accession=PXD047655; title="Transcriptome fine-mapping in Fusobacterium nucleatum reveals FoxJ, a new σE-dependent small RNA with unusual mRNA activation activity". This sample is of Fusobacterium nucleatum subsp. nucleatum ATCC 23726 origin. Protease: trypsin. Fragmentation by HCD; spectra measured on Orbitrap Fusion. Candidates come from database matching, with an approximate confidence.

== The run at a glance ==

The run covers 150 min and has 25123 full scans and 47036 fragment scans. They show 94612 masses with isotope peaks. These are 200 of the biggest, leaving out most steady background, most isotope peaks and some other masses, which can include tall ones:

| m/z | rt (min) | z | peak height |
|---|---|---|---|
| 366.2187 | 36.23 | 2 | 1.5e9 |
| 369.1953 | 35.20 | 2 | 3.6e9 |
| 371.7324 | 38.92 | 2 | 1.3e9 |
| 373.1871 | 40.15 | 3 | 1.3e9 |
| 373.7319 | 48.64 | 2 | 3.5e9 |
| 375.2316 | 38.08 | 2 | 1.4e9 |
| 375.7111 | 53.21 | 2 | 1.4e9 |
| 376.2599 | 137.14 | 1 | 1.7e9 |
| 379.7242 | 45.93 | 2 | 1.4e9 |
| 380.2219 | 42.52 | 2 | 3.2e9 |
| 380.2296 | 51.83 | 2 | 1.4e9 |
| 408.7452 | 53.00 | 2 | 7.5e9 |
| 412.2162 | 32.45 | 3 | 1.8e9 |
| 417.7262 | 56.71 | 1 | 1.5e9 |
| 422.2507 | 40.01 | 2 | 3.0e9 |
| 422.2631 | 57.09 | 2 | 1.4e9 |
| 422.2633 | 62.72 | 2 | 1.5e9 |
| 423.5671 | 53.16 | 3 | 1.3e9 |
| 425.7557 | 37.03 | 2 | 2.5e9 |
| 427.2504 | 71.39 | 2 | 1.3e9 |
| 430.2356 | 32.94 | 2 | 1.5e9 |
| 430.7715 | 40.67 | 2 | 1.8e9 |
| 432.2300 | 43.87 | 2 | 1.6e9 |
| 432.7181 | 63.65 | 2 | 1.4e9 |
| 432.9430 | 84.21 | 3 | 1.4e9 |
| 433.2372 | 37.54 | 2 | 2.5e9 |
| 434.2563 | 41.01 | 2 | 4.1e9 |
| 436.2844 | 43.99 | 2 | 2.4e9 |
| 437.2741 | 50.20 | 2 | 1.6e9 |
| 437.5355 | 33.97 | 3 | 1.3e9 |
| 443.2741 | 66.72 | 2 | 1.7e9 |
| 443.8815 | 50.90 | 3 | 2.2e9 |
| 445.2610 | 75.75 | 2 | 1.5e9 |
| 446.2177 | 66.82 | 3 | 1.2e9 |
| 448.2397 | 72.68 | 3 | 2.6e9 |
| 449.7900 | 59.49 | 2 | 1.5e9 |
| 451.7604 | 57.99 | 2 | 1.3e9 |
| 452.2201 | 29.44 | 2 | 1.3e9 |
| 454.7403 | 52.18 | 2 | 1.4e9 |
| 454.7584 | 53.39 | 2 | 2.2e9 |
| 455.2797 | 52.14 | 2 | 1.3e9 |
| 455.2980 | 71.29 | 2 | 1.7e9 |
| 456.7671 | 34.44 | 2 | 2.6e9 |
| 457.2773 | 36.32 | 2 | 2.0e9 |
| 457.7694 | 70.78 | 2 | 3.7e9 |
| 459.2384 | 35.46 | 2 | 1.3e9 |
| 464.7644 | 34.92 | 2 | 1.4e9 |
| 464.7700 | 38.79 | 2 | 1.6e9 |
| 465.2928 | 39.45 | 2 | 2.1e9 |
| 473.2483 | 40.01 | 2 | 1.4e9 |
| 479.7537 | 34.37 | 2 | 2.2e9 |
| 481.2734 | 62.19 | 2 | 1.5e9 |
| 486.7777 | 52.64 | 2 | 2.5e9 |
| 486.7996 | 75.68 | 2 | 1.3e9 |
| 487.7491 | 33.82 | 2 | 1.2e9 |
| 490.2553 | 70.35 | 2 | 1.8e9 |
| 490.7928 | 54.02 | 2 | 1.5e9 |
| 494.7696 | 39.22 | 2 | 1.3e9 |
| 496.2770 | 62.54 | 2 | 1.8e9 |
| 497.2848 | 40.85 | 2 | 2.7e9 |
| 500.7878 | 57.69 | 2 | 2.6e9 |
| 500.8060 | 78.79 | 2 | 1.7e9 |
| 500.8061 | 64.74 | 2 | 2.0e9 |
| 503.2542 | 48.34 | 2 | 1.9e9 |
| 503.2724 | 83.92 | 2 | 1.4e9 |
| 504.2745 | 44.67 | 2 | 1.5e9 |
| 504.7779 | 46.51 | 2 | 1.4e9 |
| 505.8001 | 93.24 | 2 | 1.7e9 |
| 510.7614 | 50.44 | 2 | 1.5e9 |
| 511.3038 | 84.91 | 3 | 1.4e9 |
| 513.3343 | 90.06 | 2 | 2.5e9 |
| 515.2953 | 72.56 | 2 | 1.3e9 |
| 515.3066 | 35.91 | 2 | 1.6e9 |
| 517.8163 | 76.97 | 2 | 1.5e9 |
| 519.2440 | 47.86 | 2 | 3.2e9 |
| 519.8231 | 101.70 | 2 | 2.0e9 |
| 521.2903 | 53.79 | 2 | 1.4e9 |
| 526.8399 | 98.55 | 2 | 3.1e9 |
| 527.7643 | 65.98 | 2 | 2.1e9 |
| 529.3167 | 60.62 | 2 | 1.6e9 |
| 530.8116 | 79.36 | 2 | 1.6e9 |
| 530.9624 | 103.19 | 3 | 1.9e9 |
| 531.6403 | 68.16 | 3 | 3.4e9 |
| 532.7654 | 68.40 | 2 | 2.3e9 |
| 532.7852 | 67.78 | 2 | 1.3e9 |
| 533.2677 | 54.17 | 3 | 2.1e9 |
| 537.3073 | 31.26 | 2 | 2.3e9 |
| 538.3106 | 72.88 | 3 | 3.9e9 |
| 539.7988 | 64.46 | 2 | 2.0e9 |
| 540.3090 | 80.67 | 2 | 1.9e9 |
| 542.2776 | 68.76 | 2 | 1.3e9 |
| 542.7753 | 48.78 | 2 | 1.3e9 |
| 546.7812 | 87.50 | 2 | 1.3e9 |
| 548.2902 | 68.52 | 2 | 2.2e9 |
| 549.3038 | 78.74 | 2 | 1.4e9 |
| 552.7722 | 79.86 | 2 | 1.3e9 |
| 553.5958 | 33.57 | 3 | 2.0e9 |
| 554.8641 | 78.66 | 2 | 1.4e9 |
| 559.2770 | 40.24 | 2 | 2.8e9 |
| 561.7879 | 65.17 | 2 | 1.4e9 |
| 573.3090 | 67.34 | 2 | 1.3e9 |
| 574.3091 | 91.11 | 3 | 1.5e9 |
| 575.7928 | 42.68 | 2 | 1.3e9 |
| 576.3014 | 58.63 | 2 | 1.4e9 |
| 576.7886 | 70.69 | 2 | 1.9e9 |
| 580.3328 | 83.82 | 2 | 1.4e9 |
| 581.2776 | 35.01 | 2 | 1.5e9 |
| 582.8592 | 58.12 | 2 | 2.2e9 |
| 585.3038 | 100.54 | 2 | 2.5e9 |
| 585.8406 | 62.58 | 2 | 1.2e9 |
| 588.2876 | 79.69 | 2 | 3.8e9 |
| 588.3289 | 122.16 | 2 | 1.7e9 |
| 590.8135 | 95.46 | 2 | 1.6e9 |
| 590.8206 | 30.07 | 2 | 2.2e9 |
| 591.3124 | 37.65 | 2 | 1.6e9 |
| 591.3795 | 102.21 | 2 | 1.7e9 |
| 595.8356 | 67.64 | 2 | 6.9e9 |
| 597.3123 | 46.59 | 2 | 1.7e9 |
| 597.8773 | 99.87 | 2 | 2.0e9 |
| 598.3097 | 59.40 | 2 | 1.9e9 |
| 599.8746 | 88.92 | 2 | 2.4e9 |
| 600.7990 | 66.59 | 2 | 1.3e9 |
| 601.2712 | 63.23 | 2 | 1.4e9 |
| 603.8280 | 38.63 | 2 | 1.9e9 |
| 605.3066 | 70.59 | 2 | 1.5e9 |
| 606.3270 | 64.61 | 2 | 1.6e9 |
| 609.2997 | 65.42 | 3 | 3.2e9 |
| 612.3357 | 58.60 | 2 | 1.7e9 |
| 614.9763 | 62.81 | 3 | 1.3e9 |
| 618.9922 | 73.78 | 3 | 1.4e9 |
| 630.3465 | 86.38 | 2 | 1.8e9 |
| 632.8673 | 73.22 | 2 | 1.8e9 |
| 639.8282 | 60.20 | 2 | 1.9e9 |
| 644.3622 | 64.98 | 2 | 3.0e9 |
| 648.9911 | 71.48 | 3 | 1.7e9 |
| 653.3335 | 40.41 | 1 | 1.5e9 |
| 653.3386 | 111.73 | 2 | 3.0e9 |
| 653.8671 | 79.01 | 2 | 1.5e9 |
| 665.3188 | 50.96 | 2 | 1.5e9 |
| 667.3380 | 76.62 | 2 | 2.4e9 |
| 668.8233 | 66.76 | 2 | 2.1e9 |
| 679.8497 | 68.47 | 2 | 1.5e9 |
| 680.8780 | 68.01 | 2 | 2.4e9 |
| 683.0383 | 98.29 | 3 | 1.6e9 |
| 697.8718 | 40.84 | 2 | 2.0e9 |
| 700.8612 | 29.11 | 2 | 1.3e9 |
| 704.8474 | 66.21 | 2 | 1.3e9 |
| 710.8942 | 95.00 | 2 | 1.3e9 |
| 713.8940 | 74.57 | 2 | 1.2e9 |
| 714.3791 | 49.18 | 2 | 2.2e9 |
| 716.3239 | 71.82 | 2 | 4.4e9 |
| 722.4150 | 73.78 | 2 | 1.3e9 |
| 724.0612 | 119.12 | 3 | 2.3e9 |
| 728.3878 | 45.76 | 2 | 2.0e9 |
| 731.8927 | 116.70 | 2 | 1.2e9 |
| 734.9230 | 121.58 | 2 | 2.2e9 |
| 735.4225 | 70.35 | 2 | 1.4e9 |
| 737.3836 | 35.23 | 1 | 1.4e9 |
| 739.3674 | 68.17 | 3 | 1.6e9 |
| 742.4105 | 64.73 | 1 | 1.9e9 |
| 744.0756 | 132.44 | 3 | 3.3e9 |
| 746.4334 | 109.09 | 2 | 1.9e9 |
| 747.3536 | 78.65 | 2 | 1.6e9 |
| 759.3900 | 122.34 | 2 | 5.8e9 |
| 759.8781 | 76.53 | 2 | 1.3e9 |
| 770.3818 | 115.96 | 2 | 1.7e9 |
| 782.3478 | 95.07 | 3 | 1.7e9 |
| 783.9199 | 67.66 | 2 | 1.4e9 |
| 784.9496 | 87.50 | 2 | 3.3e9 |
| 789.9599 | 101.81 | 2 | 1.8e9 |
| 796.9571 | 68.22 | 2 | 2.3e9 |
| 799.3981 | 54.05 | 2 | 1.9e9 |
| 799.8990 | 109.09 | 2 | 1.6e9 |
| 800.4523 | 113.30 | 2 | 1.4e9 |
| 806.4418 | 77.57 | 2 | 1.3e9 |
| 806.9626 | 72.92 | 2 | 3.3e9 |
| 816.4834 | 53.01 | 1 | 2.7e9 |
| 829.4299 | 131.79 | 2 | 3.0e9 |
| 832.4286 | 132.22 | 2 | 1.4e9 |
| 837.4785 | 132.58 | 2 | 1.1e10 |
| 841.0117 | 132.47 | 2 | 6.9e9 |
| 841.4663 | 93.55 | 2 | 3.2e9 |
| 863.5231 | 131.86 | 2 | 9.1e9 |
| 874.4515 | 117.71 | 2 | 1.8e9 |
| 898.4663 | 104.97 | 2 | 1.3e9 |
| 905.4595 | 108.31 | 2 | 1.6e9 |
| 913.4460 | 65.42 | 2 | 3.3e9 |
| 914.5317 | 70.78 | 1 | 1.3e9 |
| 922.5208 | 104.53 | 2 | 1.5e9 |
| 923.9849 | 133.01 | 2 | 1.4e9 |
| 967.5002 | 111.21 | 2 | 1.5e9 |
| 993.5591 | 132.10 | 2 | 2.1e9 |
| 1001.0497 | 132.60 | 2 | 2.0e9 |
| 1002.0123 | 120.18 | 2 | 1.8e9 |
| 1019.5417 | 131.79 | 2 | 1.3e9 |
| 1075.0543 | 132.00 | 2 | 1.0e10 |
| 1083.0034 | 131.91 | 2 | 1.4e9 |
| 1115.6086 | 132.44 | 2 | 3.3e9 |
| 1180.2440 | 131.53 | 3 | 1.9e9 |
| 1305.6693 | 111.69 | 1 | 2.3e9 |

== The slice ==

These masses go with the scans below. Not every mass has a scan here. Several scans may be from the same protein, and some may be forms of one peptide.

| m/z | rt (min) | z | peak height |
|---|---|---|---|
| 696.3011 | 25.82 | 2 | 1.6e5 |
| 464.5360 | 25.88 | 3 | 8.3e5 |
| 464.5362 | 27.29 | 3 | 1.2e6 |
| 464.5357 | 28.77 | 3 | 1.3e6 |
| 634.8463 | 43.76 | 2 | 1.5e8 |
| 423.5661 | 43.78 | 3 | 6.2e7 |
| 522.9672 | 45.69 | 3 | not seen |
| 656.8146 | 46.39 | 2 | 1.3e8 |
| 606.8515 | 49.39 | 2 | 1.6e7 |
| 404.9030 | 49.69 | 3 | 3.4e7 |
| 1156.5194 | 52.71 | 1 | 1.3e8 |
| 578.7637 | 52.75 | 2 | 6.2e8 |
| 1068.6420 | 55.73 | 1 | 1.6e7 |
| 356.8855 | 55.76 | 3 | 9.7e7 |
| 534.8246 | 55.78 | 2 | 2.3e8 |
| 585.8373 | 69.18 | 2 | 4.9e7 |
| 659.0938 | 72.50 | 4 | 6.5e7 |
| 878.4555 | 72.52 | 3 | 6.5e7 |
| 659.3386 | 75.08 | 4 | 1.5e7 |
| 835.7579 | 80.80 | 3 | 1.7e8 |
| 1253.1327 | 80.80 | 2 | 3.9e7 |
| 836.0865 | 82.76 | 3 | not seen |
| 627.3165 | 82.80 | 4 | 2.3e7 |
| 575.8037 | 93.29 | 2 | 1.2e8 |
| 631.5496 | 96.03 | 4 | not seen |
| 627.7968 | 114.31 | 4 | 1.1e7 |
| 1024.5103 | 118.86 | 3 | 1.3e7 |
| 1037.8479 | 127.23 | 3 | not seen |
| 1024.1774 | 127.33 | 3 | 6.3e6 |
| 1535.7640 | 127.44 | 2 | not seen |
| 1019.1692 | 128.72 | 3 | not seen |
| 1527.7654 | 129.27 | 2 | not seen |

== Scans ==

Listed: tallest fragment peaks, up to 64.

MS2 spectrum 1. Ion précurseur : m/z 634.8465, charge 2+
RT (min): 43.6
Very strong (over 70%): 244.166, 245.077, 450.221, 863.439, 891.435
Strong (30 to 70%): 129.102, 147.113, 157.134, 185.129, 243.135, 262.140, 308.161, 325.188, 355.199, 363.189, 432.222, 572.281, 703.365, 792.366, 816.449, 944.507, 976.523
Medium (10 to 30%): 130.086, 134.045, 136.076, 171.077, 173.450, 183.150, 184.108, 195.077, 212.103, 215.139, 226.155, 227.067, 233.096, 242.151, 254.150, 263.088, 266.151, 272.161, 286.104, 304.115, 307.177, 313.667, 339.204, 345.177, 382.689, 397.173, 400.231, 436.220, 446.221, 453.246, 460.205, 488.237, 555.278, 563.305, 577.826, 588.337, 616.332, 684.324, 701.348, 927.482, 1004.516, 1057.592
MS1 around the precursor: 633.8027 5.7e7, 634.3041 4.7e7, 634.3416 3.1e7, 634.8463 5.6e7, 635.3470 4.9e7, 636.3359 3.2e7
Leading candidate: NPLQLDSKEPK - 50% / NPLQIDSKEPK - 50%
From: Pyruvate synthase (nifJ, D5RD18)
Assignments, taking the likeliest candidate:
y1-H2O: 129.102
y1-NH3: 130.086
y1: 147.113
a2: 184.108
b2-NH3: 195.077
b2: 212.103
y2-H2O: 226.155
y2: 244.166
b3-H2O: 307.177
b3-NH3: 308.161
b3: 325.188
int PLQ: 339.204
int SKE: 345.177
y3-H2O: 355.199
b4-NH3: 436.220
b4: 453.246
int DSKE: 460.205
y10++: 577.826
y5: 588.337
y6: 703.365
y7: 816.449
y8-NH3: 927.482
y8: 944.507
y9: 1057.592
Probable second peptide in the scan: RKDGDYGVIED (2+, m/z 633.80): y1 134.045, y2 263.088, b3 400.231, b5 572.281, b7 792.366, b8 891.435, b9 1004.516

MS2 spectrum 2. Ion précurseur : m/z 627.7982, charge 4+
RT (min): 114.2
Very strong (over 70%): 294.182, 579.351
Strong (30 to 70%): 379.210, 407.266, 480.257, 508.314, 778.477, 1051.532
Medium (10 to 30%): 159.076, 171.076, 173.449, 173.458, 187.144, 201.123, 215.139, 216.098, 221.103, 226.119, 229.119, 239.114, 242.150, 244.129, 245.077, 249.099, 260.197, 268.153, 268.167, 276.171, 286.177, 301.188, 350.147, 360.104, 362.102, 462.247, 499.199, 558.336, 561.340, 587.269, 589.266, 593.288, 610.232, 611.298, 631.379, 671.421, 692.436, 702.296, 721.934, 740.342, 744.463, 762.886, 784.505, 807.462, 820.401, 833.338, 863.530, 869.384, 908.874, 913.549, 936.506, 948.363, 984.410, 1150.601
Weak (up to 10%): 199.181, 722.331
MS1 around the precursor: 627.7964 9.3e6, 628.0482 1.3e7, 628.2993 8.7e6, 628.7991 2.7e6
Leading candidate: IQHTMEEN(deam)MDKVDEDIATLFK - 99%
From: Pyruvate synthase (nifJ, D5RD18)
Assignments:
int TL-CO: 187.144
int DI-CO: 201.123
int TL: 215.139
int HT-H2O: 221.103
int DI: 229.119
int HT: 239.114
b2: 242.150
int DK: 244.129
int EN(deam): 245.077
int IAT-H2O: 268.167
y2-H2O: 276.171
int IAT: 286.177
y2: 294.182
int DED: 360.104
int N(deam)MD: 362.102
b3: 379.210
y3: 407.266
b4-H2O: 462.247
b4: 480.257
int HTME: 499.199
y4: 508.314
y5-H2O: 561.340
y5: 579.351
b5-H2O: 593.288
b5: 611.298
y6: 692.436
b6-H2O: 722.331
b6: 740.342
y13++: 762.886
y7: 807.462
y14++: 820.401
b7: 869.384
b15++: 908.874
y8: 936.506
b8: 984.410
y9: 1051.532
y10: 1150.601

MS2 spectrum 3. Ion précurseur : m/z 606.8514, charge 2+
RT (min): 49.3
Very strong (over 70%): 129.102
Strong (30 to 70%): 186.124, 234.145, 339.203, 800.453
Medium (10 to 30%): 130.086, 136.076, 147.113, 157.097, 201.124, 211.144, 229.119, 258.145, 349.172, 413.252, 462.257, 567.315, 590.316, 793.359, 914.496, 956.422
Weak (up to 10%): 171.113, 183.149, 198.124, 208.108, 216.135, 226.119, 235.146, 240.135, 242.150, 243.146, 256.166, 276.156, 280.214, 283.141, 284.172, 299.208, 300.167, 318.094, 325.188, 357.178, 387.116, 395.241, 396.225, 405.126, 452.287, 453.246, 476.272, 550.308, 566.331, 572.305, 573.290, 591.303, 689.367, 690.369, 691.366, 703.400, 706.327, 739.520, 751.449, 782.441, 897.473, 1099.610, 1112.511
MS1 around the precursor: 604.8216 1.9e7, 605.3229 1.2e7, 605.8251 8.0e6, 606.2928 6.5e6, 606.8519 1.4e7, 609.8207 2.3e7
Leading candidate: IGKNPLQIDSK - 99%
From: Pyruvate synthase (nifJ, D5RD18)
Assignments:
y1-H2O: 129.102
y1-NH3: 130.086
y1: 147.113
b2: 171.113
y2-H2O: 216.135
y2: 234.145
b3: 299.208
int GKN: 300.167
int NPL: 325.188
int PLQ: 339.203
y3: 349.172
int QID: 357.178
b4-H2O: 395.241
b4-NH3: 396.225
b4: 413.252
int PLQI: 452.287
int NPLQ: 453.246
y4: 462.257
y10++: 550.308
int PLQID: 567.315
y5-H2O: 572.305
y5-NH3: 573.290
y5: 590.316
y6: 703.400
b7: 751.449
y7-H2O: 782.441
y7: 800.453
y8-NH3: 897.473
y8: 914.496
y10: 1099.610

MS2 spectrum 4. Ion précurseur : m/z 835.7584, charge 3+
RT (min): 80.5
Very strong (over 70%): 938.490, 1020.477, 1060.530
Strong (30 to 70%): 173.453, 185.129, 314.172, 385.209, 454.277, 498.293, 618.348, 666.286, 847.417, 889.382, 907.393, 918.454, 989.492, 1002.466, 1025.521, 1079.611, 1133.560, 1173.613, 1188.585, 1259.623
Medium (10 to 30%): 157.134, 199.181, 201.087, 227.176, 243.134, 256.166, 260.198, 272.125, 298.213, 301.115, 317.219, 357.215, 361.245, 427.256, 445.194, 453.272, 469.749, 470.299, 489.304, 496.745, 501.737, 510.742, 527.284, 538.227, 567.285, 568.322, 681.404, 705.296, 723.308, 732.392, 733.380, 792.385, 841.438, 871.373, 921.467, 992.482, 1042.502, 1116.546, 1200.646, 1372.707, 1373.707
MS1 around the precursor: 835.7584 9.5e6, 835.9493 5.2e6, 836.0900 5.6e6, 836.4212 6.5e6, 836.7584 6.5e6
Leading candidate: EAEAHQGPSIIIAYSPC(cam)INHGIK - 99%
From: Pyruvate synthase (nifJ, D5RD18)
Assignments:
int IA-CO: 157.134
int IA: 185.129
int II-CO: 199.181
b2: 201.087
int II: 227.176
y2: 260.198
int AEA: 272.125
int IIA: 298.213
y3: 317.219
b9-H2O++: 445.194
y4: 454.277
y8++: 469.749
b10-H2O++: 501.737
b10++: 510.742
b5: 538.227
b11++: 567.285
y5: 568.322
b6: 666.286
y6: 681.404
b7-H2O: 705.296
b7: 723.308
y7: 841.438
b9-H2O: 889.382
b9: 907.393
y8-NH3: 921.467
y8: 938.490
a10: 992.482
b10-H2O: 1002.466
b10: 1020.477
y9: 1025.521
b11: 1133.560
y10: 1188.585
y11: 1259.623
y12: 1372.707
y12 isotope: 1373.707

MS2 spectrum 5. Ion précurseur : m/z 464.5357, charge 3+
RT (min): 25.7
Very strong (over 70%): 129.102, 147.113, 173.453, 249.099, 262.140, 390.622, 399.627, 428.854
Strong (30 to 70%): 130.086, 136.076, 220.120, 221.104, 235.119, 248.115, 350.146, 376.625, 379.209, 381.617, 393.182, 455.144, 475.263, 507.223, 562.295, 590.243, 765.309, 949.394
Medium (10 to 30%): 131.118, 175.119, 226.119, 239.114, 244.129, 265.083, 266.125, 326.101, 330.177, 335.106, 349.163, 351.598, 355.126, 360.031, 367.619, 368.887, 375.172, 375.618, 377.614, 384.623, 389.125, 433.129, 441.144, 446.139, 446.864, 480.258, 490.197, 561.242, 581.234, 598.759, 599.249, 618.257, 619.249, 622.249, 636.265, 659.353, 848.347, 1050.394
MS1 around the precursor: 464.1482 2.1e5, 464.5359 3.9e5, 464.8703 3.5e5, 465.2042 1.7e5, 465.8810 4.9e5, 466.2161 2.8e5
Leading candidate: IQHTM(ox)EENMDK - 99%
From: Pyruvate synthase (nifJ, D5RD18)
Assignments:
y1-H2O: 129.102
y1-NH3: 130.086
y1: 147.113
y2-H2O: 244.129
y2: 262.140
y3-H2O: 375.172
b3: 379.209
y3: 393.182
b4: 480.258
y4-NH3: 490.197
y4: 507.223
y5-H2O: 618.257
y5: 636.265
y6: 765.309
y7-CH4SO: 848.347
y8-CH4SO: 949.394

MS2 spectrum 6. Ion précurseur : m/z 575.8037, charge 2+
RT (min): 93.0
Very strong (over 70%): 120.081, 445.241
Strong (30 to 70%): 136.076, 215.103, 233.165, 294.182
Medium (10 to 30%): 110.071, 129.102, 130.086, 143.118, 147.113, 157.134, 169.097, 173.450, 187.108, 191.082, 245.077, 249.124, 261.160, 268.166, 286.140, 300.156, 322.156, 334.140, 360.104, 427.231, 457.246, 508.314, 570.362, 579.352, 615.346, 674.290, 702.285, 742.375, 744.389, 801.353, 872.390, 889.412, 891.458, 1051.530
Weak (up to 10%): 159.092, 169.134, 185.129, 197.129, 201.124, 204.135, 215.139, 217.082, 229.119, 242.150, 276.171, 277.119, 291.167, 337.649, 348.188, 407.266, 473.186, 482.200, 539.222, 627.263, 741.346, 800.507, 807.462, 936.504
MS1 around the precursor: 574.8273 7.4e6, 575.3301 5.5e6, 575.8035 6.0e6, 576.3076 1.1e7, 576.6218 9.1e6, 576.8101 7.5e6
Relative to scan 2, the neutral mass is about 1357.57 Da lighter. Recurring here: that scan's y2, y3, y4, y5, y7, y8 and y9.
Leading candidate: VDEDIATLFK - 99%
From: Pyruvate synthase (nifJ, D5RD18)
Assignments:
immonium F: 120.081
y1-H2O: 129.102
y1-NH3: 130.086
y1: 147.113
a2: 187.108
b2: 215.103
y2-H2O: 276.171
y2: 294.182
int DIA: 300.156
int DED: 360.104
y3: 407.266
int DEDI: 473.186
y4: 508.314
y5: 579.352
y7: 807.462
y8: 936.504
y9: 1051.530
Probable second peptide in the scan: FLFEGLPGSGK (2+, m/z 576.31): y2 204.135, b2 261.160, y3 291.167, y4 348.188, y5 445.241, y7 615.346, y8 744.389, y9 891.458

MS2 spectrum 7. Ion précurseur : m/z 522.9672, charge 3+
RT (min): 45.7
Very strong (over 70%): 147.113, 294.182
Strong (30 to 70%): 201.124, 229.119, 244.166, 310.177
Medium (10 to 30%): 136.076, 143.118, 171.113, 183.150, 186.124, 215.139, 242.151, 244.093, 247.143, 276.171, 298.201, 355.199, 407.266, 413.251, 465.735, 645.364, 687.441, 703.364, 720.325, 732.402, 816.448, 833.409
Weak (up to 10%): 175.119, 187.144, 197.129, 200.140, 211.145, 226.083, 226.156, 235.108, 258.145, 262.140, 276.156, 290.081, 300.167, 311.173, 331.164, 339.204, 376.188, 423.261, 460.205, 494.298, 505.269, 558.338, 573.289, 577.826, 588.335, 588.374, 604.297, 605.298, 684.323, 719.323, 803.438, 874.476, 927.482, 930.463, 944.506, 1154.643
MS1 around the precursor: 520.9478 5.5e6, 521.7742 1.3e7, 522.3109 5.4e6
Relative to scan 3, this peptide measures about 354.19 Da heavier. Shared peaks include scan 3's b2, b4 and y1. Moved by the same mass: that scan's y2 to 588.335 (y5 here), y3 to 703.364 (y6 here), y4 to 816.448 (y7 here), y5 to 944.506 (y8 here), y7 to 1154.643 (y10 here).
Leading candidate: IGKNPLQIDSKEPK - 99%
From: Pyruvate synthase (nifJ, D5RD18)
Assignments:
a2: 143.118
y1: 147.113
b2: 171.113
y2-H2O: 226.156
y4-H2O++: 242.151
y2: 244.166
b5-NH3++: 247.143
int GKN: 300.167
int DSK: 331.164
int PLQ: 339.204
y3-H2O: 355.199
b4: 413.251
int DSKE: 460.205
y10++: 577.826
y5: 588.335
y6: 703.364
y7: 816.448
y8-NH3: 927.482
y8: 944.506
y10: 1154.643
Probable second peptide in the scan: GLAASSGVAVGR (2+, m/z 522.79): y1 175.119, y6 558.338, y8 732.402, y9 803.438, y10 874.476

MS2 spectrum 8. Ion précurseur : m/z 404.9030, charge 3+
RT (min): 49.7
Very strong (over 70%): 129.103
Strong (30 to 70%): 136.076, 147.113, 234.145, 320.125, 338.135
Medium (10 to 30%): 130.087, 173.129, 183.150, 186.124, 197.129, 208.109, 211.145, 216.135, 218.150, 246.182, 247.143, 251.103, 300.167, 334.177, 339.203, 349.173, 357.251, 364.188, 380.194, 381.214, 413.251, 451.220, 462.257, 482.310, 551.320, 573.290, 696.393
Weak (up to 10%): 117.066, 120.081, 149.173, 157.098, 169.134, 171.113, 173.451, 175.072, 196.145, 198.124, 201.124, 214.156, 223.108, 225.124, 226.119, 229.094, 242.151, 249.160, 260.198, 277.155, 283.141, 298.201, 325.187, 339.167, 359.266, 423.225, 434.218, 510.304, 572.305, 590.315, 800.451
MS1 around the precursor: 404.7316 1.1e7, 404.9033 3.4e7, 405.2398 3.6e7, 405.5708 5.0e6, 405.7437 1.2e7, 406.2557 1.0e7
Same neutral mass as scan 3, in a different charge state and at about the same time. Shared peaks include that scan's b2, b4, y1, y2, y3, y4, y5 and y7.
Leading candidate: IGKNPLQIDSK - 99%
From: Pyruvate synthase (nifJ, D5RD18)
Assignments:
y1-H2O: 129.103
y1-NH3: 130.087
y1: 147.113
b2: 171.113
b4-H2O++: 198.124
y2-H2O: 216.135
y2: 234.145
b5-NH3++: 247.143
int GKN: 300.167
int NPL: 325.187
int PLQ: 339.203
y3: 349.173
b4: 413.251
y4: 462.257
a5: 482.310
b5: 510.304
y5-H2O: 572.305
y5-NH3: 573.290
y5: 590.315
y7: 800.451

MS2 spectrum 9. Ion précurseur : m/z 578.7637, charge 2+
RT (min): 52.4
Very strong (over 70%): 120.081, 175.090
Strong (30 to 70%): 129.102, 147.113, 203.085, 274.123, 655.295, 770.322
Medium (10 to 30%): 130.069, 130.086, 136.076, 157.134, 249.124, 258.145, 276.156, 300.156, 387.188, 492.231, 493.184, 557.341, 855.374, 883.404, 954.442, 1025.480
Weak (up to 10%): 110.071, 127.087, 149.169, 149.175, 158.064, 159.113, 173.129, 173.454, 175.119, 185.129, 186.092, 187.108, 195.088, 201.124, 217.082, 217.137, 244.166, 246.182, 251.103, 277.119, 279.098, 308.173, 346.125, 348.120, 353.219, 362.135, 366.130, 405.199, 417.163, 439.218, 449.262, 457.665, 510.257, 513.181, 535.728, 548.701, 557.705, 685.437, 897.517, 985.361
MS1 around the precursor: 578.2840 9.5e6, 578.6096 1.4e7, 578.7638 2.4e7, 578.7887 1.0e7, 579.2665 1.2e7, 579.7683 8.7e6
Leading candidate: MAALDYSEEK - 99%
From: Pyruvate synthase (nifJ, D5RD18)
Assignments:
y1-H2O: 129.102
y1-NH3: 130.086
immonium Y: 136.076
y1: 147.113
int AL-CO: 157.134
a2: 175.090
int AL: 185.129
b2: 203.085
int SE: 217.082
int YS: 251.103
y2-H2O: 258.145
b3: 274.123
y2: 276.156
int DY: 279.098
int ALD: 300.156
int SEE: 346.125
int DYS-H2O: 348.120
int DYS: 366.130
y3-H2O: 387.188
y3: 405.199
y4: 492.231
y5: 655.295
y6: 770.322
y7: 883.404
y8: 954.442
y9: 1025.480

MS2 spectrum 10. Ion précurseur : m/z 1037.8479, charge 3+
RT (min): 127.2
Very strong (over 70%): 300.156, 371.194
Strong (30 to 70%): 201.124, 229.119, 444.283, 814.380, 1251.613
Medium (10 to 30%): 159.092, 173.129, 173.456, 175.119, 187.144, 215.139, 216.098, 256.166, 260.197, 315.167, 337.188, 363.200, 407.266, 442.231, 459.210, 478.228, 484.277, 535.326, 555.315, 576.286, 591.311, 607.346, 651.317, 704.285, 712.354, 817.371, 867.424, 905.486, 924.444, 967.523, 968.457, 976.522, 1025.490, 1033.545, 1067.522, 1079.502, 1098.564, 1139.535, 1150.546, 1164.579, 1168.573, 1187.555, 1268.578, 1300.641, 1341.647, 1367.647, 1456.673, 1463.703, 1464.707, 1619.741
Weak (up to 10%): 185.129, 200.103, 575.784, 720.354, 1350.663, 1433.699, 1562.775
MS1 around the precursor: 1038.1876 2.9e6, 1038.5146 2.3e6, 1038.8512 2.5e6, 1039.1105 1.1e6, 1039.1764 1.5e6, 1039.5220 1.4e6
Leading candidate: DLAAIAMSYGH(cam)IYVAQVSMGANQQQFIK - 70% / none of these - 30%
From: Pyruvate synthase (nifJ, D5RD18), if the peptide is right
Assignments:
int LA: 185.129
int AQ: 200.103
a2: 201.124
b2: 229.119
int LAA: 256.166
y2: 260.197
b3: 300.156
int QVS: 315.167
b4: 371.194
y3: 407.266
b5: 484.277
y4: 535.326
b6: 555.315
y7: 905.486
y8: 976.522
y9: 1033.545
y10: 1164.579
b11: 1187.555
y11: 1251.613
b12: 1300.641
y26-NH3++: 1433.699
b13: 1463.703
b13 isotope: 1464.707
b14: 1562.775

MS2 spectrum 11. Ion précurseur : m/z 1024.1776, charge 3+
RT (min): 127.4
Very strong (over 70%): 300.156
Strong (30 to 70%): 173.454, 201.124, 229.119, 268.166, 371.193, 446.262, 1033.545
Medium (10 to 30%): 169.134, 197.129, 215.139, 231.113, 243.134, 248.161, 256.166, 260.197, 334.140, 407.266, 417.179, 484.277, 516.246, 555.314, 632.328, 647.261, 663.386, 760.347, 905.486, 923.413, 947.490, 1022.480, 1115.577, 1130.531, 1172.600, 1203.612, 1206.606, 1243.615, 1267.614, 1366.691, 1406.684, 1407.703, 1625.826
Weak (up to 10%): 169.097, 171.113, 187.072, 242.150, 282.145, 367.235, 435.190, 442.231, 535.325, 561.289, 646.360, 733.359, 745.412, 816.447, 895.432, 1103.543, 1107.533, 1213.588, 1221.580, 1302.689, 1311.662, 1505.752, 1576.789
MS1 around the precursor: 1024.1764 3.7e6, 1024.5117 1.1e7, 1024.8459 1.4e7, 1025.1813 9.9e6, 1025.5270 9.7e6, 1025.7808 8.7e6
Leading candidate: DLAAIAMSYGHIYVAQVSM(ox)GANQQQFIK - 99%
From: Pyruvate synthase (nifJ, D5RD18)
Assignments:
int VA: 171.113
a2: 201.124
b2: 229.119
int LAA: 256.166
y2: 260.197
y4++: 268.166
b3-H2O: 282.145
b3: 300.156
b4: 371.193
y3: 407.266
b5: 484.277
y4: 535.325
b6: 555.314
y5-NH3: 646.360
y5: 663.386
y7: 905.486
y9: 1033.545
b11: 1130.531
y11-CH4SO: 1203.612
b12: 1243.615
y11: 1267.614
y12-CH4SO: 1302.689
y12: 1366.691
b13: 1406.684
b14: 1505.752
b15: 1576.789
Probable second peptide in the scan: DAFTVGIVDDVTHTSLEVGPAMALADPTTK (3+, m/z 1024.51): b2 187.072, y2 248.161, b3 334.140, b4 435.190, y4 446.262, y5 561.289, y6 632.328, y7 745.412, y8 816.447, y9 947.490, y11 1115.577, y12 1172.600

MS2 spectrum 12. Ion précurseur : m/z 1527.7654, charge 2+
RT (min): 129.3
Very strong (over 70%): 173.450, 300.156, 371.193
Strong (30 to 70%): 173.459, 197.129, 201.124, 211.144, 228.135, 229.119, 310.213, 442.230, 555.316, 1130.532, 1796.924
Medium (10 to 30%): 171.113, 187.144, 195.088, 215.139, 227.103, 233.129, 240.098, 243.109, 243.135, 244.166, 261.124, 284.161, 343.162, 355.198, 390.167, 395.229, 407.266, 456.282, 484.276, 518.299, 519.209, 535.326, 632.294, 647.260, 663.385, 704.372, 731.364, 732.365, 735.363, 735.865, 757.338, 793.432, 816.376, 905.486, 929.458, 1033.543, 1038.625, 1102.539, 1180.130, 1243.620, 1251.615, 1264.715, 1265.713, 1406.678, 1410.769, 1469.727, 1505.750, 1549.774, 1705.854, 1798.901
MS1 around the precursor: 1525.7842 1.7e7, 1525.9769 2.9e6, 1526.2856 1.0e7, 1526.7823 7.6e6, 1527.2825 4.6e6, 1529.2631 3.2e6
Relative to scan 11, the neutral mass is about 15.99 Da lighter. Shared peaks include that scan's b12, b13, b14, y3, y4, y5, y7 and y9. Moved by the same mass: scan 11's y11 to 1251.615.
Leading candidate: DLAAIAMSYGHIYVAQVSMGANQQQFIK - 99%
From: Pyruvate synthase (nifJ, D5RD18)
Assignments:
a2: 201.124
b2: 229.119
int GAN: 243.109
b3: 300.156
b4: 371.193
y3: 407.266
a5: 456.282
b5: 484.276
y4-NH3: 518.299
y4: 535.326
b6: 555.316
y5: 663.385
y7: 905.486
y9: 1033.543
a11: 1102.539
b11: 1130.532
b12: 1243.620
y11: 1251.615
b13: 1406.678
b14: 1505.750
y14: 1549.774

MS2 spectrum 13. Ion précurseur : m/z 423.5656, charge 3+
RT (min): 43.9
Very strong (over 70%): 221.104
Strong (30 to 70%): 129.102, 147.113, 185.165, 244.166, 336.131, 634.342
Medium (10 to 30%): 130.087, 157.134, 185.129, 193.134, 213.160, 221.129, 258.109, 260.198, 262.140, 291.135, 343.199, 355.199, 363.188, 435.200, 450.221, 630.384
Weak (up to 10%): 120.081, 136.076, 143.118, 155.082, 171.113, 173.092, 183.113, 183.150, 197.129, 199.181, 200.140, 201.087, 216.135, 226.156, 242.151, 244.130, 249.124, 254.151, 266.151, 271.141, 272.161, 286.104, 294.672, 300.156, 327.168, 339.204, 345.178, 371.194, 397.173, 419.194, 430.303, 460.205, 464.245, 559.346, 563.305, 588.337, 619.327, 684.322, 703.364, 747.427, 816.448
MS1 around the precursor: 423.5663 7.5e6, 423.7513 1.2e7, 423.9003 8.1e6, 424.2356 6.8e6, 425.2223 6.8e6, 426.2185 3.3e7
Leading candidate: NPLQLDSKEPK - 50% / NPLQIDSKEPK - 50%
From: Pyruvate synthase (nifJ, D5RD18)
Assignments, taking the likeliest candidate:
y1-H2O: 129.102
y1-NH3: 130.087
y1: 147.113
y2-H2O: 226.156
y4-H2O++: 242.151
y2: 244.166
y5++: 294.672
y3-H2O: 355.199
y8-NH3++: 464.245
y5: 588.337
y6: 703.364
y7: 816.448
Probable second peptide in the scan: VIALSTDK (2+, m/z 423.75): b2 213.160, y2 262.140, y3 363.188, y4 450.221, y5 563.305, y6 634.342, y7 747.427

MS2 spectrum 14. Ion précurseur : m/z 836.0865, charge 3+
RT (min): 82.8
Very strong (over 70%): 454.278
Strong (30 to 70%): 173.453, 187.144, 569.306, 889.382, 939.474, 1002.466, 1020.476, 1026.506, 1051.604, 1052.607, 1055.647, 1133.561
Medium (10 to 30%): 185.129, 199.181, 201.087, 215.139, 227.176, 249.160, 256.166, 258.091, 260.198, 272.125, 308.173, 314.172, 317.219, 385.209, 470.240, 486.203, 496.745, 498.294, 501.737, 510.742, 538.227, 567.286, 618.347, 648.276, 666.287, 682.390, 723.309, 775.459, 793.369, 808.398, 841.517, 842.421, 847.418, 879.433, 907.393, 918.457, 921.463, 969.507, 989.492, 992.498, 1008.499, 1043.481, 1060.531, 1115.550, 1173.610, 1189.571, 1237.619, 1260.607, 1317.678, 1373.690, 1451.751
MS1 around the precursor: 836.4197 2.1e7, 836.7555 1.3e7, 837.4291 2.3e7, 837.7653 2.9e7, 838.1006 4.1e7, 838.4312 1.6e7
Relative to scan 4, the neutral mass is about 0.98 Da heavier. Recurring here: that scan's b9, b10, b10++, b11, b11++, y2, y3 and y4. Moved by the same mass, divided by the ion's charge: scan 4's y5 to 569.306, y6 to 682.390, y7 to 842.421, y8 to 939.474, y8++ to 470.240.
Leading candidate: EAEAHQGPSIIIAYSPC(cam)IN(deam)HGIK - 99%
From: Pyruvate synthase (nifJ, D5RD18)
Assignments:
int IA: 185.129
int II-CO: 199.181
b2: 201.087
int II: 227.176
int PC(cam): 258.091
y2: 260.198
int AEA: 272.125
int HGI: 308.173
y3: 317.219
y4: 454.278
y8++: 470.240
int PC(cam)IN(deam): 486.203
b10-H2O++: 501.737
b10++: 510.742
b5: 538.227
b11++: 567.286
y5: 569.306
b6-H2O: 648.276
b6: 666.287
y6: 682.390
b7: 723.309
y7: 842.421
b9-H2O: 889.382
b9: 907.393
y8: 939.474
b10-H2O: 1002.466
y9-H2O: 1008.499
b10: 1020.476
y9: 1026.506
b11-H2O: 1115.550
b11: 1133.561
y10: 1189.571
y11: 1260.607
b13: 1317.678
y12: 1373.690

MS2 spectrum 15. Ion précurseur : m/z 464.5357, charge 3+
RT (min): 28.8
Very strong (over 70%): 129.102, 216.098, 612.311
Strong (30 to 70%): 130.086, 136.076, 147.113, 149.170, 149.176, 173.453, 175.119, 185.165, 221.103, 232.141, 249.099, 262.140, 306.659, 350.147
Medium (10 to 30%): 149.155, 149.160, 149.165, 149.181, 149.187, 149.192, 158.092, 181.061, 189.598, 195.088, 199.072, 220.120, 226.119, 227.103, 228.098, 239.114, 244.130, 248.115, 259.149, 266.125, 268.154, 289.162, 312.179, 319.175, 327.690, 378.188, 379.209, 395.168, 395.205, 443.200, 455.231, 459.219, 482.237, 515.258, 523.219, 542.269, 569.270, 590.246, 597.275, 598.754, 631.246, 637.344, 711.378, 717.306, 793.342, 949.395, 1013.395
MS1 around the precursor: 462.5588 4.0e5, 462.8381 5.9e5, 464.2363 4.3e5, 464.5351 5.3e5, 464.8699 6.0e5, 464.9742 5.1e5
Same precursor as scan 5, but 3 min later. A modification may sit on another residue here, which would move the fragments between the two sites. The peaks in common include scan 5's b3, y1 and y2.
Leading candidate: IQHTMEENM(ox)DK - 65% / IQHTM(ox)EENMDK - 25%
From: Pyruvate synthase (nifJ, D5RD18)
Assignments, taking the likeliest candidate:
y1-H2O: 129.102
y1-NH3: 130.086
y1: 147.113
y2-H2O: 244.130
y2: 262.140
b3: 379.209
parent-CH4SO+++: 443.200
y4-CH4SO: 459.219
y4: 523.219
y10-NH3++: 631.246
y6-CH4SO: 717.306
y8-CH4SO: 949.395
y8: 1013.395

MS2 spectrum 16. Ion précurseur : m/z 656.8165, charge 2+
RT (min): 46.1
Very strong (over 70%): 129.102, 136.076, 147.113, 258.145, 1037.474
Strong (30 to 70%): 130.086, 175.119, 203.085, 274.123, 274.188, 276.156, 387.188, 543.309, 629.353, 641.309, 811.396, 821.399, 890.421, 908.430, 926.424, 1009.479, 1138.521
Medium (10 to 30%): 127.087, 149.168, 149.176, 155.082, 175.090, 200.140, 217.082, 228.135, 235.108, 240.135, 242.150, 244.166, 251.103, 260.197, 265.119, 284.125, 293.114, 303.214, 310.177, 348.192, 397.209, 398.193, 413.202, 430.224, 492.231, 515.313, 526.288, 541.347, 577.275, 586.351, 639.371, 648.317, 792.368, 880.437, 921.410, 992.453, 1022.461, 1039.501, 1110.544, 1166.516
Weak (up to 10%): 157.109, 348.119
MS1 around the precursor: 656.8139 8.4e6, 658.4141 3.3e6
Against scan 9, the neutral mass is about 156.11 Da heavier. Shared peaks include that scan's y1, y2 and y4. Shifted by that mass: scan 9's b3 to 430.224 (b4 here).
Leading candidate: RMAALDYSEEK - 99%
From: Pyruvate synthase (nifJ, D5RD18)
Assignments:
y1-H2O: 129.102
y1-NH3: 130.086
immonium Y: 136.076
y1: 147.113
int MA-CO: 175.090
int MA: 203.085
int SE: 217.082
int YS: 251.103
y2-H2O: 258.145
int MAA: 274.123
y2: 276.156
y3-H2O: 387.188
b4: 430.224
y4: 492.231
a5: 515.313
b5: 543.309
b6-NH3: 641.309
b7: 821.399
a8: 880.437
b8-H2O: 890.421
b8: 908.430
a9: 1009.479
b9: 1037.474
a10: 1138.521
b10: 1166.516

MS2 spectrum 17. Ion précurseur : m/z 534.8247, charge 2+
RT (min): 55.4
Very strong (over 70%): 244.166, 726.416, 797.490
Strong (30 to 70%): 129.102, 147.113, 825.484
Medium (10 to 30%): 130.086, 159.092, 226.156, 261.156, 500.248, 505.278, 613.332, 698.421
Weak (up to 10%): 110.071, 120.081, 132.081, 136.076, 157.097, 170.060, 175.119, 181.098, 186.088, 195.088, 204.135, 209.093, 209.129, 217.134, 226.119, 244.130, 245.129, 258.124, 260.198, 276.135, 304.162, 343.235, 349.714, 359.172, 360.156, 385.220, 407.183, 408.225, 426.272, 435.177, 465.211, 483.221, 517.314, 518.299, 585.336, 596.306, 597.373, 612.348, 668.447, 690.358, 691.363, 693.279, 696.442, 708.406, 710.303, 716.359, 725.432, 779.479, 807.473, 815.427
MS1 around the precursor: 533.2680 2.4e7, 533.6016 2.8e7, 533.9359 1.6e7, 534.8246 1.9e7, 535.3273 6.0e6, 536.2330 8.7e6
Leading candidate: EVRDILVPK - 99%
From: Pyruvate synthase (nifJ, D5RD18)
Assignments:
y1-H2O: 129.102
y1-NH3: 130.086
y1: 147.113
y2-H2O: 226.156
y2: 244.166
y3: 343.235
b3: 385.220
b4-NH3: 483.221
b4: 500.248
a5: 585.336
b5-NH3: 596.306
b5: 613.332
a6: 698.421
b6-H2O: 708.406
b6: 726.416
a7: 797.490
b7-H2O: 807.473
b7: 825.484

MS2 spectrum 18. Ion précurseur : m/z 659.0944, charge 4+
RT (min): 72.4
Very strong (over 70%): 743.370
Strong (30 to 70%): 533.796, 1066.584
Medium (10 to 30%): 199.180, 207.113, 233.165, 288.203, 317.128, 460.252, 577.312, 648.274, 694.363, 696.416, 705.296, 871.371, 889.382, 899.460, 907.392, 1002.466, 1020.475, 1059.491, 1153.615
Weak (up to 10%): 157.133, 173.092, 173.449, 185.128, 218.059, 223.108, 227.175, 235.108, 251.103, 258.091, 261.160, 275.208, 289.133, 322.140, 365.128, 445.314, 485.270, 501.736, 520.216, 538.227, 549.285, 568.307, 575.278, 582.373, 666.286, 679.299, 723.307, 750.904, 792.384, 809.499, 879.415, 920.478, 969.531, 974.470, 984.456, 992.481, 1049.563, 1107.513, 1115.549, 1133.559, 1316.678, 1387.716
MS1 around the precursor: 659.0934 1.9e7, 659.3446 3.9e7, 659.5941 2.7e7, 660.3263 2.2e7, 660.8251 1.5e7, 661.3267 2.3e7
Against scan 4, the neutral mass is about 128.10 Da heavier. The peaks in common include scan 4's b5, b6, b7, b9, b10 and b11. Moved by the same mass: that scan's y3 to 445.314 (y4 here), y4 to 582.373 (y5 here), y5 to 696.416 (y6 here), y6 to 809.499 (y7 here), y7 to 969.531 (y8 here).
Leading candidate: EAEAHQGPSIIIAYSPC(cam)INHGIKK - 99%
From: Pyruvate synthase (nifJ, D5RD18)
Assignments:
int IA-CO: 157.133
a2: 173.092
int IA: 185.128
int II-CO: 199.180
int AY-CO: 207.113
int YS-CO: 223.108
int II: 227.175
int AY: 235.108
int YS: 251.103
int PC(cam): 258.091
y2: 275.208
int AYS: 322.140
y4: 445.314
y8++: 485.270
b10-H2O++: 501.736
b5-H2O: 520.216
y9++: 533.796
b5: 538.227
y10-H2O++: 568.307
y10++: 577.312
y5: 582.373
b6-H2O: 648.274
b6: 666.286
int PC(cam)INHG: 679.299
y12++: 694.363
y6: 696.416
b7-H2O: 705.296
b7: 723.307
y13++: 750.904
y7: 809.499
b9-H2O: 889.382
b9: 907.392
y8: 969.531
a10: 992.481
b10-H2O: 1002.466
b10: 1020.475
y9-NH3: 1049.563
y9: 1066.584
b11-H2O: 1115.549
b11: 1133.559
y10: 1153.615
y11: 1316.678
y12: 1387.716

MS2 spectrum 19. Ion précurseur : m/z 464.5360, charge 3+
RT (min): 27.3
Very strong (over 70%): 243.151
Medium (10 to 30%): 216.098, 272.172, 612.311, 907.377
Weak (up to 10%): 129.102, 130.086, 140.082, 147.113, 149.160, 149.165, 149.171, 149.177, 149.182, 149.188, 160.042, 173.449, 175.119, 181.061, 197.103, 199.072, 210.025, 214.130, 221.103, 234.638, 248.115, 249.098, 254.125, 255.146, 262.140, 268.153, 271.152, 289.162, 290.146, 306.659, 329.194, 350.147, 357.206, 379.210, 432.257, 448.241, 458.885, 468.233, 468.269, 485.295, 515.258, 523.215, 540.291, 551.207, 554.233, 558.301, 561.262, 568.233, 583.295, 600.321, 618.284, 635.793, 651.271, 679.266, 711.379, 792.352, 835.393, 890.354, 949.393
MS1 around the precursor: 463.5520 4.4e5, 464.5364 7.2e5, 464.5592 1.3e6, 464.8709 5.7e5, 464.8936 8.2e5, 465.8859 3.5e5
Same precursor as scan 5, but 2 min later. A modification may sit on another residue here, which would move the fragments between the two sites. Shared peaks include that scan's b3, y1 and y2.
Leading candidate: IQHTMEENM(ox)DK - 65% / IQHTM(ox)EENMDK - 25%
From: Pyruvate synthase (nifJ, D5RD18)
Assignments, taking the likeliest candidate:
y1-H2O: 129.102
y1-NH3: 130.086
y1: 147.113
y2: 262.140
b3: 379.210
y4: 523.215
y8-CH4SO: 949.393

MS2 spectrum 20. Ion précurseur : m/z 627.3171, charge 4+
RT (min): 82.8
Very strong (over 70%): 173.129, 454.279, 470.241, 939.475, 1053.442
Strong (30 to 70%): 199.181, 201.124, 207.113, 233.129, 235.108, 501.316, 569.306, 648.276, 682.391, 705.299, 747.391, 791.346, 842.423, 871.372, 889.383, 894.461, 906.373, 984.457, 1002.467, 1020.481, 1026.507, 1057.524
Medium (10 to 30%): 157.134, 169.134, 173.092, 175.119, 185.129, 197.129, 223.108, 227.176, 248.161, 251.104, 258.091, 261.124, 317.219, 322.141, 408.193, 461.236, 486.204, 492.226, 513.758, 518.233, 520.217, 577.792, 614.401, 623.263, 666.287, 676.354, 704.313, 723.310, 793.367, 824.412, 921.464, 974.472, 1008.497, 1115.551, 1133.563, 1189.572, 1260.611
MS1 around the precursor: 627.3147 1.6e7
Same neutral mass as scan 14, at another charge and at about the same time. Shared peaks include that scan's y5, y6, y7, y8, y8++, y9, y10 and y11.
Leading candidate: EAEAHQGPSIIIAYSPC(cam)IN(deam)HGIK - 99%
From: Pyruvate synthase (nifJ, D5RD18)
Assignments:
int IA-CO: 157.134
a2: 173.092
int SI-CO: 173.129
int IA: 185.129
int II-CO: 199.181
int SI: 201.124
int AY-CO: 207.113
int YS-CO: 223.108
int II: 227.176
int AY: 235.108
int YS: 251.104
int PC(cam): 258.091
y3: 317.219
int AYS: 322.141
y4: 454.279
y8++: 470.241
int PC(cam)IN(deam): 486.204
y9++: 513.758
b5-H2O: 520.217
y5: 569.306
int PC(cam)IN(deam)H: 623.263
b6-H2O: 648.276
b6: 666.287
y6: 682.391
b7-H2O: 705.299
b7: 723.310
b16-NH3++: 824.412
y7: 842.423
b9-H2O: 889.383
y8: 939.475
b10-H2O: 1002.467
y9-H2O: 1008.497
b10: 1020.481
y9: 1026.507
b11-H2O: 1115.551
b11: 1133.563
y10: 1189.572
y11: 1260.611

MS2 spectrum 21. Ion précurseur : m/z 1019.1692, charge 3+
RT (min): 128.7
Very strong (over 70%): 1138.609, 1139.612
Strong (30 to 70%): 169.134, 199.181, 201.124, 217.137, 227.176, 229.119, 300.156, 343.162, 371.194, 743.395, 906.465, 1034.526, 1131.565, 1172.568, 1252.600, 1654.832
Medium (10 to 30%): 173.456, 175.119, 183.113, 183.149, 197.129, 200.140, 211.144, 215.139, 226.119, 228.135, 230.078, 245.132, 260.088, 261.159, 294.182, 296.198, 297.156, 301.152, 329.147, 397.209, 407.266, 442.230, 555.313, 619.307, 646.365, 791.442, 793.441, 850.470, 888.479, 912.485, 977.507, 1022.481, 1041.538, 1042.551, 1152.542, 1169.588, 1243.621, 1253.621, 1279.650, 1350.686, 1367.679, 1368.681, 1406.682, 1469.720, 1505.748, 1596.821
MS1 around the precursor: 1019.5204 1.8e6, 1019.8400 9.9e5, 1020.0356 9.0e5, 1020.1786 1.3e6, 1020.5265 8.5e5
Compared with scan 12, this peptide measures about 0.97 Da heavier. Shared peaks include scan 12's b2, b3, b4, b6, b12, b13, b14 and y3. Shifted by that mass: that scan's y7 to 906.465, y9 to 1034.526, y11 to 1252.600.
Leading candidate: DLAAIAMSYGHIYVAQVSMGAN(deam)QQQFIK - 85% / none of these - 15%
From: Pyruvate synthase (nifJ, D5RD18)
Assignments:
a2: 201.124
b2: 229.119
b3: 300.156
b4: 371.194
y3: 407.266
b6: 555.313
y6: 791.442
y7: 906.465
y8: 977.507
y9: 1034.526
b12: 1243.621
y11: 1252.600
b13: 1406.682
b14: 1505.748

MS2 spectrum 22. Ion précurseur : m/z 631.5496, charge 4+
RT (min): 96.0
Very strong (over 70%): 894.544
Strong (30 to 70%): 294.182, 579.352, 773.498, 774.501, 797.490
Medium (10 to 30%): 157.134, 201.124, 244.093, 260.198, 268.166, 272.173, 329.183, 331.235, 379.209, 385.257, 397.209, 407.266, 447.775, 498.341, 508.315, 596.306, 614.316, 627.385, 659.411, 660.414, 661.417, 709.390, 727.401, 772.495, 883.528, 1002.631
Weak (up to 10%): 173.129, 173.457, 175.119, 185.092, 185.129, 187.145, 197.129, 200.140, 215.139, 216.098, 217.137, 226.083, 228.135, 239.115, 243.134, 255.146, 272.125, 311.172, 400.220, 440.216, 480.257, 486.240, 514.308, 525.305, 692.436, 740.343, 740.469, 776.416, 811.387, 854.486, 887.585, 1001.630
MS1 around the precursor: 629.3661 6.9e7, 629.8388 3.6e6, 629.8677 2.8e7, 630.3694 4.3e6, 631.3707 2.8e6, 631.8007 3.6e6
Relative to scan 2, the neutral mass is about 15.01 Da heavier. Shared peaks include that scan's b3, b4, b6, y2, y3, y4, y5 and y6.
Leading candidate: IQHTMEENM(ox)DKVDEDIATLFK - 80% / IQHTM(ox)EENMDKVDEDIATLFK - 5%
From: Pyruvate synthase (nifJ, D5RD18)
Assignments, taking the likeliest candidate:
y2: 294.182
b3: 379.209
y3: 407.266
b4: 480.257
y4: 508.315
y5: 579.352
y6: 692.436
b6: 740.343

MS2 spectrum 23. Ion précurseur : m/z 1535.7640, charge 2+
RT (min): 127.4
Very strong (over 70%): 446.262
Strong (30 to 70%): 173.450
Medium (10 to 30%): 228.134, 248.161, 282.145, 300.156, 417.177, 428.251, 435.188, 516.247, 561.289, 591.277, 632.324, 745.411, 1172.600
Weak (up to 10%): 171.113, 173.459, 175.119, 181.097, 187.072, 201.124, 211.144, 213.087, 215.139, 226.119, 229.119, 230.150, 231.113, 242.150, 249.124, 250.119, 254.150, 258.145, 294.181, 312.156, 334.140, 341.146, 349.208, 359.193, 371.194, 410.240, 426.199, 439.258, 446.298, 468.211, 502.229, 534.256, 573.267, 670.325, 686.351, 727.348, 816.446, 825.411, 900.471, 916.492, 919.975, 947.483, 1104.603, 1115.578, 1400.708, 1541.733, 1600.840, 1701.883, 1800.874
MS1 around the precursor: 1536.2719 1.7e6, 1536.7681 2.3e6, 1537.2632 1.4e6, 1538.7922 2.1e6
The same neutral mass as scan 11, in a different charge state and at about the same time. Recurring here: scan 11's b2, b3 and b4.
Leading candidate: DLAAIAMSYGHIYVAQVSM(ox)GANQQQFIK - 55% / none of these - 45%
From: Pyruvate synthase (nifJ, D5RD18), if the peptide is right
Assignments:
a2: 201.124
b2: 229.119
b3-H2O: 282.145
b3: 300.156
b4: 371.194
b7: 686.351
y15-CH4SO: 1600.840
Probable second peptide in the scan: DAFTVGIVDDVTHTSLEVGPAMALADPTTK (2+, m/z 1536.27): b2 187.072, y2 248.161, b3 334.140, y3 349.208, b4 435.188, y4 446.262, b5 534.256, y5 561.289, b6 591.277, y6 632.324, y7 745.411, y8 816.446, y9 947.483, y11 1115.578, y12 1172.600, y14 1400.708, y17 1701.883, b17 1800.874

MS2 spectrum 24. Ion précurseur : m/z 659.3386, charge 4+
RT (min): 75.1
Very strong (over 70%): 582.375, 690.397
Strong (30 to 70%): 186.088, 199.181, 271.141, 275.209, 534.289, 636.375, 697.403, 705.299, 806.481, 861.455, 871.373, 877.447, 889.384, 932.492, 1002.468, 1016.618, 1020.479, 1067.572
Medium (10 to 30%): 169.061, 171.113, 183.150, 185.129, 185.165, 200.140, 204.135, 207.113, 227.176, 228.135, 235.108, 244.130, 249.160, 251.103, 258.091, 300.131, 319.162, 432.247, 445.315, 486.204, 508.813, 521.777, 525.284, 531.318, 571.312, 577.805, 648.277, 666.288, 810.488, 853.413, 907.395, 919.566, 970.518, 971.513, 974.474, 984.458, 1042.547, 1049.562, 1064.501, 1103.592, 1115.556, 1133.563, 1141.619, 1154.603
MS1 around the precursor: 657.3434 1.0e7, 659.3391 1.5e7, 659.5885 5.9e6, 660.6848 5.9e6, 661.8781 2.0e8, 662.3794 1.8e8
Relative to scan 18, the neutral mass is about 0.98 Da heavier. Shared peaks include scan 18's b6, b9, b10, b11, y2, y4 and y5. Shifted by that mass, divided by the ion's charge: scan 18's y6 to 697.403, y7 to 810.488, y8 to 970.518, y9 to 1067.572, y9++ to 534.289.
Leading candidate: EAEAHQGPSIIIAYSPC(cam)IN(deam)HGIKK - 99%
From: Pyruvate synthase (nifJ, D5RD18)
Assignments:
y2: 275.209
y4: 445.315
int PC(cam)IN(deam): 486.204
y9++: 534.289
y10++: 577.805
y5: 582.375
b6-H2O: 648.277
b6: 666.288
y6: 697.403
b7-H2O: 705.299
y7: 810.488
b9-H2O: 889.384
b9: 907.395
y8: 970.518
b10-H2O: 1002.468
b10: 1020.479
y9: 1067.572
b11-H2O: 1115.556
b11: 1133.563
y10: 1154.603

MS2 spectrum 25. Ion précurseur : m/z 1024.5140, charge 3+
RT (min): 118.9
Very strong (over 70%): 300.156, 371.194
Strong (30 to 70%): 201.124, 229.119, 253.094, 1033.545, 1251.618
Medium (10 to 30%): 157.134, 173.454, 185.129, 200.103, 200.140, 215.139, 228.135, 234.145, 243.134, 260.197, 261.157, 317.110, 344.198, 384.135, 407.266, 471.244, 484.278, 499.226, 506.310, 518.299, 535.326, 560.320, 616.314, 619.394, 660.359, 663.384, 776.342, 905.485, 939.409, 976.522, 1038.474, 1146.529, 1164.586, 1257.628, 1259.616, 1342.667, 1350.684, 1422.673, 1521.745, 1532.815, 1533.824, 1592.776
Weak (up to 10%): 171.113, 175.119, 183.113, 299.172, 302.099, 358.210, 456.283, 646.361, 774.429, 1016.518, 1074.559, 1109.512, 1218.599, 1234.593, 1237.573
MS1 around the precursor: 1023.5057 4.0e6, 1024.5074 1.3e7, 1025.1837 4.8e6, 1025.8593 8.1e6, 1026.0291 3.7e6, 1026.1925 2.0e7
Leading candidate: DLAAIAM(ox)SYGHIYVAQVSMGANQQQFIK picked at isotope +1 - 98%
From: Pyruvate synthase (nifJ, D5RD18)
Assignments:
int LA-CO: 157.134
int VA: 171.113
int LA: 185.129
int AQ: 200.103
int QV-CO: 200.140
a2: 201.124
int QV: 228.135
b2: 229.119
y2: 260.197
int VAQ: 299.172
b3: 300.156
b4: 371.194
y3: 407.266
a5: 456.283
b5: 484.278
int NQQQ: 499.226
y4-NH3: 518.299
y4: 535.326
y5-NH3: 646.361
y5: 663.384
y7: 905.485
y8: 976.522
y9-NH3: 1016.518
y9: 1033.545
b11: 1146.529
y10: 1164.586
y11-NH3: 1234.593
y11: 1251.618
b12: 1259.616
y12: 1350.684
b13: 1422.673
b14: 1521.745
b15: 1592.776

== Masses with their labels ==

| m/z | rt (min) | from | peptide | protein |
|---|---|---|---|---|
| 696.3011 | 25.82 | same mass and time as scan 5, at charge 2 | IQHTM(ox)EENMDK | nifJ |
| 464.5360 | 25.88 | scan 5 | IQHTM(ox)EENMDK | nifJ |
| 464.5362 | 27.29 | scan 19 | IQHTMEENM(ox)DK (site uncertain) | nifJ |
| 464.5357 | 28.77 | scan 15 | IQHTMEENM(ox)DK (site uncertain) | nifJ |
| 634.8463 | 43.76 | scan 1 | NPLQLDSKEPK (I or L uncertain) | nifJ |
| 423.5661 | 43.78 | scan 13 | NPLQLDSKEPK (I or L uncertain) | nifJ |
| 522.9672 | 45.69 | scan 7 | IGKNPLQIDSKEPK | nifJ |
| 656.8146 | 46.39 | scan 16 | RMAALDYSEEK | nifJ |
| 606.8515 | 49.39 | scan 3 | IGKNPLQIDSK | nifJ |
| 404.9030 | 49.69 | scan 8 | IGKNPLQIDSK | nifJ |
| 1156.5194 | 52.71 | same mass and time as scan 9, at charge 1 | MAALDYSEEK | nifJ |
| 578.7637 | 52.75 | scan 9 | MAALDYSEEK | nifJ |
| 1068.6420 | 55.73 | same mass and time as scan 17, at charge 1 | EVRDILVPK | nifJ |
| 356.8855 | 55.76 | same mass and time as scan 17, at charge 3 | EVRDILVPK | nifJ |
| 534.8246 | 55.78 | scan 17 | EVRDILVPK | nifJ |
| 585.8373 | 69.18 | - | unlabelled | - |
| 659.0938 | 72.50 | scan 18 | EAEAHQGPSIIIAYSPC(cam)INHGIKK | nifJ |
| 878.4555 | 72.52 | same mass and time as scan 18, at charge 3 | EAEAHQGPSIIIAYSPC(cam)INHGIKK | nifJ |
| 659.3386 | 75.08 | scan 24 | EAEAHQGPSIIIAYSPC(cam)IN(deam)HGIKK | nifJ |
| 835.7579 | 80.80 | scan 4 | EAEAHQGPSIIIAYSPC(cam)INHGIK | nifJ |
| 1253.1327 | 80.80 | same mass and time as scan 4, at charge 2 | EAEAHQGPSIIIAYSPC(cam)INHGIK | nifJ |
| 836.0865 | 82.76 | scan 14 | EAEAHQGPSIIIAYSPC(cam)IN(deam)HGIK | nifJ |
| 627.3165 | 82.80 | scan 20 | EAEAHQGPSIIIAYSPC(cam)IN(deam)HGIK | nifJ |
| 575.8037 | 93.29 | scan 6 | VDEDIATLFK | nifJ |
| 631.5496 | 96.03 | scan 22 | IQHTMEENM(ox)DKVDEDIATLFK (site uncertain) | nifJ |
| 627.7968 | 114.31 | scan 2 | IQHTMEEN(deam)MDKVDEDIATLFK | nifJ |
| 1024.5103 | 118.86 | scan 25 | DLAAIAM(ox)SYGHIYVAQVSMGANQQQFIK picked at isotope +1 | nifJ |
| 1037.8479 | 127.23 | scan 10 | DLAAIAMSYGH(cam)IYVAQVSMGANQQQFIK (uncertain) | nifJ, if the peptide is right |
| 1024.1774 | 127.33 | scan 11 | DLAAIAMSYGHIYVAQVSM(ox)GANQQQFIK | nifJ |
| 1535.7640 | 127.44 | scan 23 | DLAAIAMSYGHIYVAQVSM(ox)GANQQQFIK (uncertain) | nifJ, if the peptide is right |
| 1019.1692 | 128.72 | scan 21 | DLAAIAMSYGHIYVAQVSMGAN(deam)QQQFIK | nifJ |
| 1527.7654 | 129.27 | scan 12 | DLAAIAMSYGHIYVAQVSMGANQQQFIK | nifJ |

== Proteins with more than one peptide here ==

- Scans 1, 2, 3, 4, 5, 6, 7, 8, 9, 11, 12, 13, 14, 15, 16, 17, 18, 19, 20, 21, 22, 24 and 25: 12 peptides of Pyruvate synthase (nifJ, D5RD18). These scans cover residues 900-920, 934-942, 1033-1060, 1064-1087, 1117-1130 and 1175-1185 of its 1188 residues. Scans 10 and 23 may belong here too.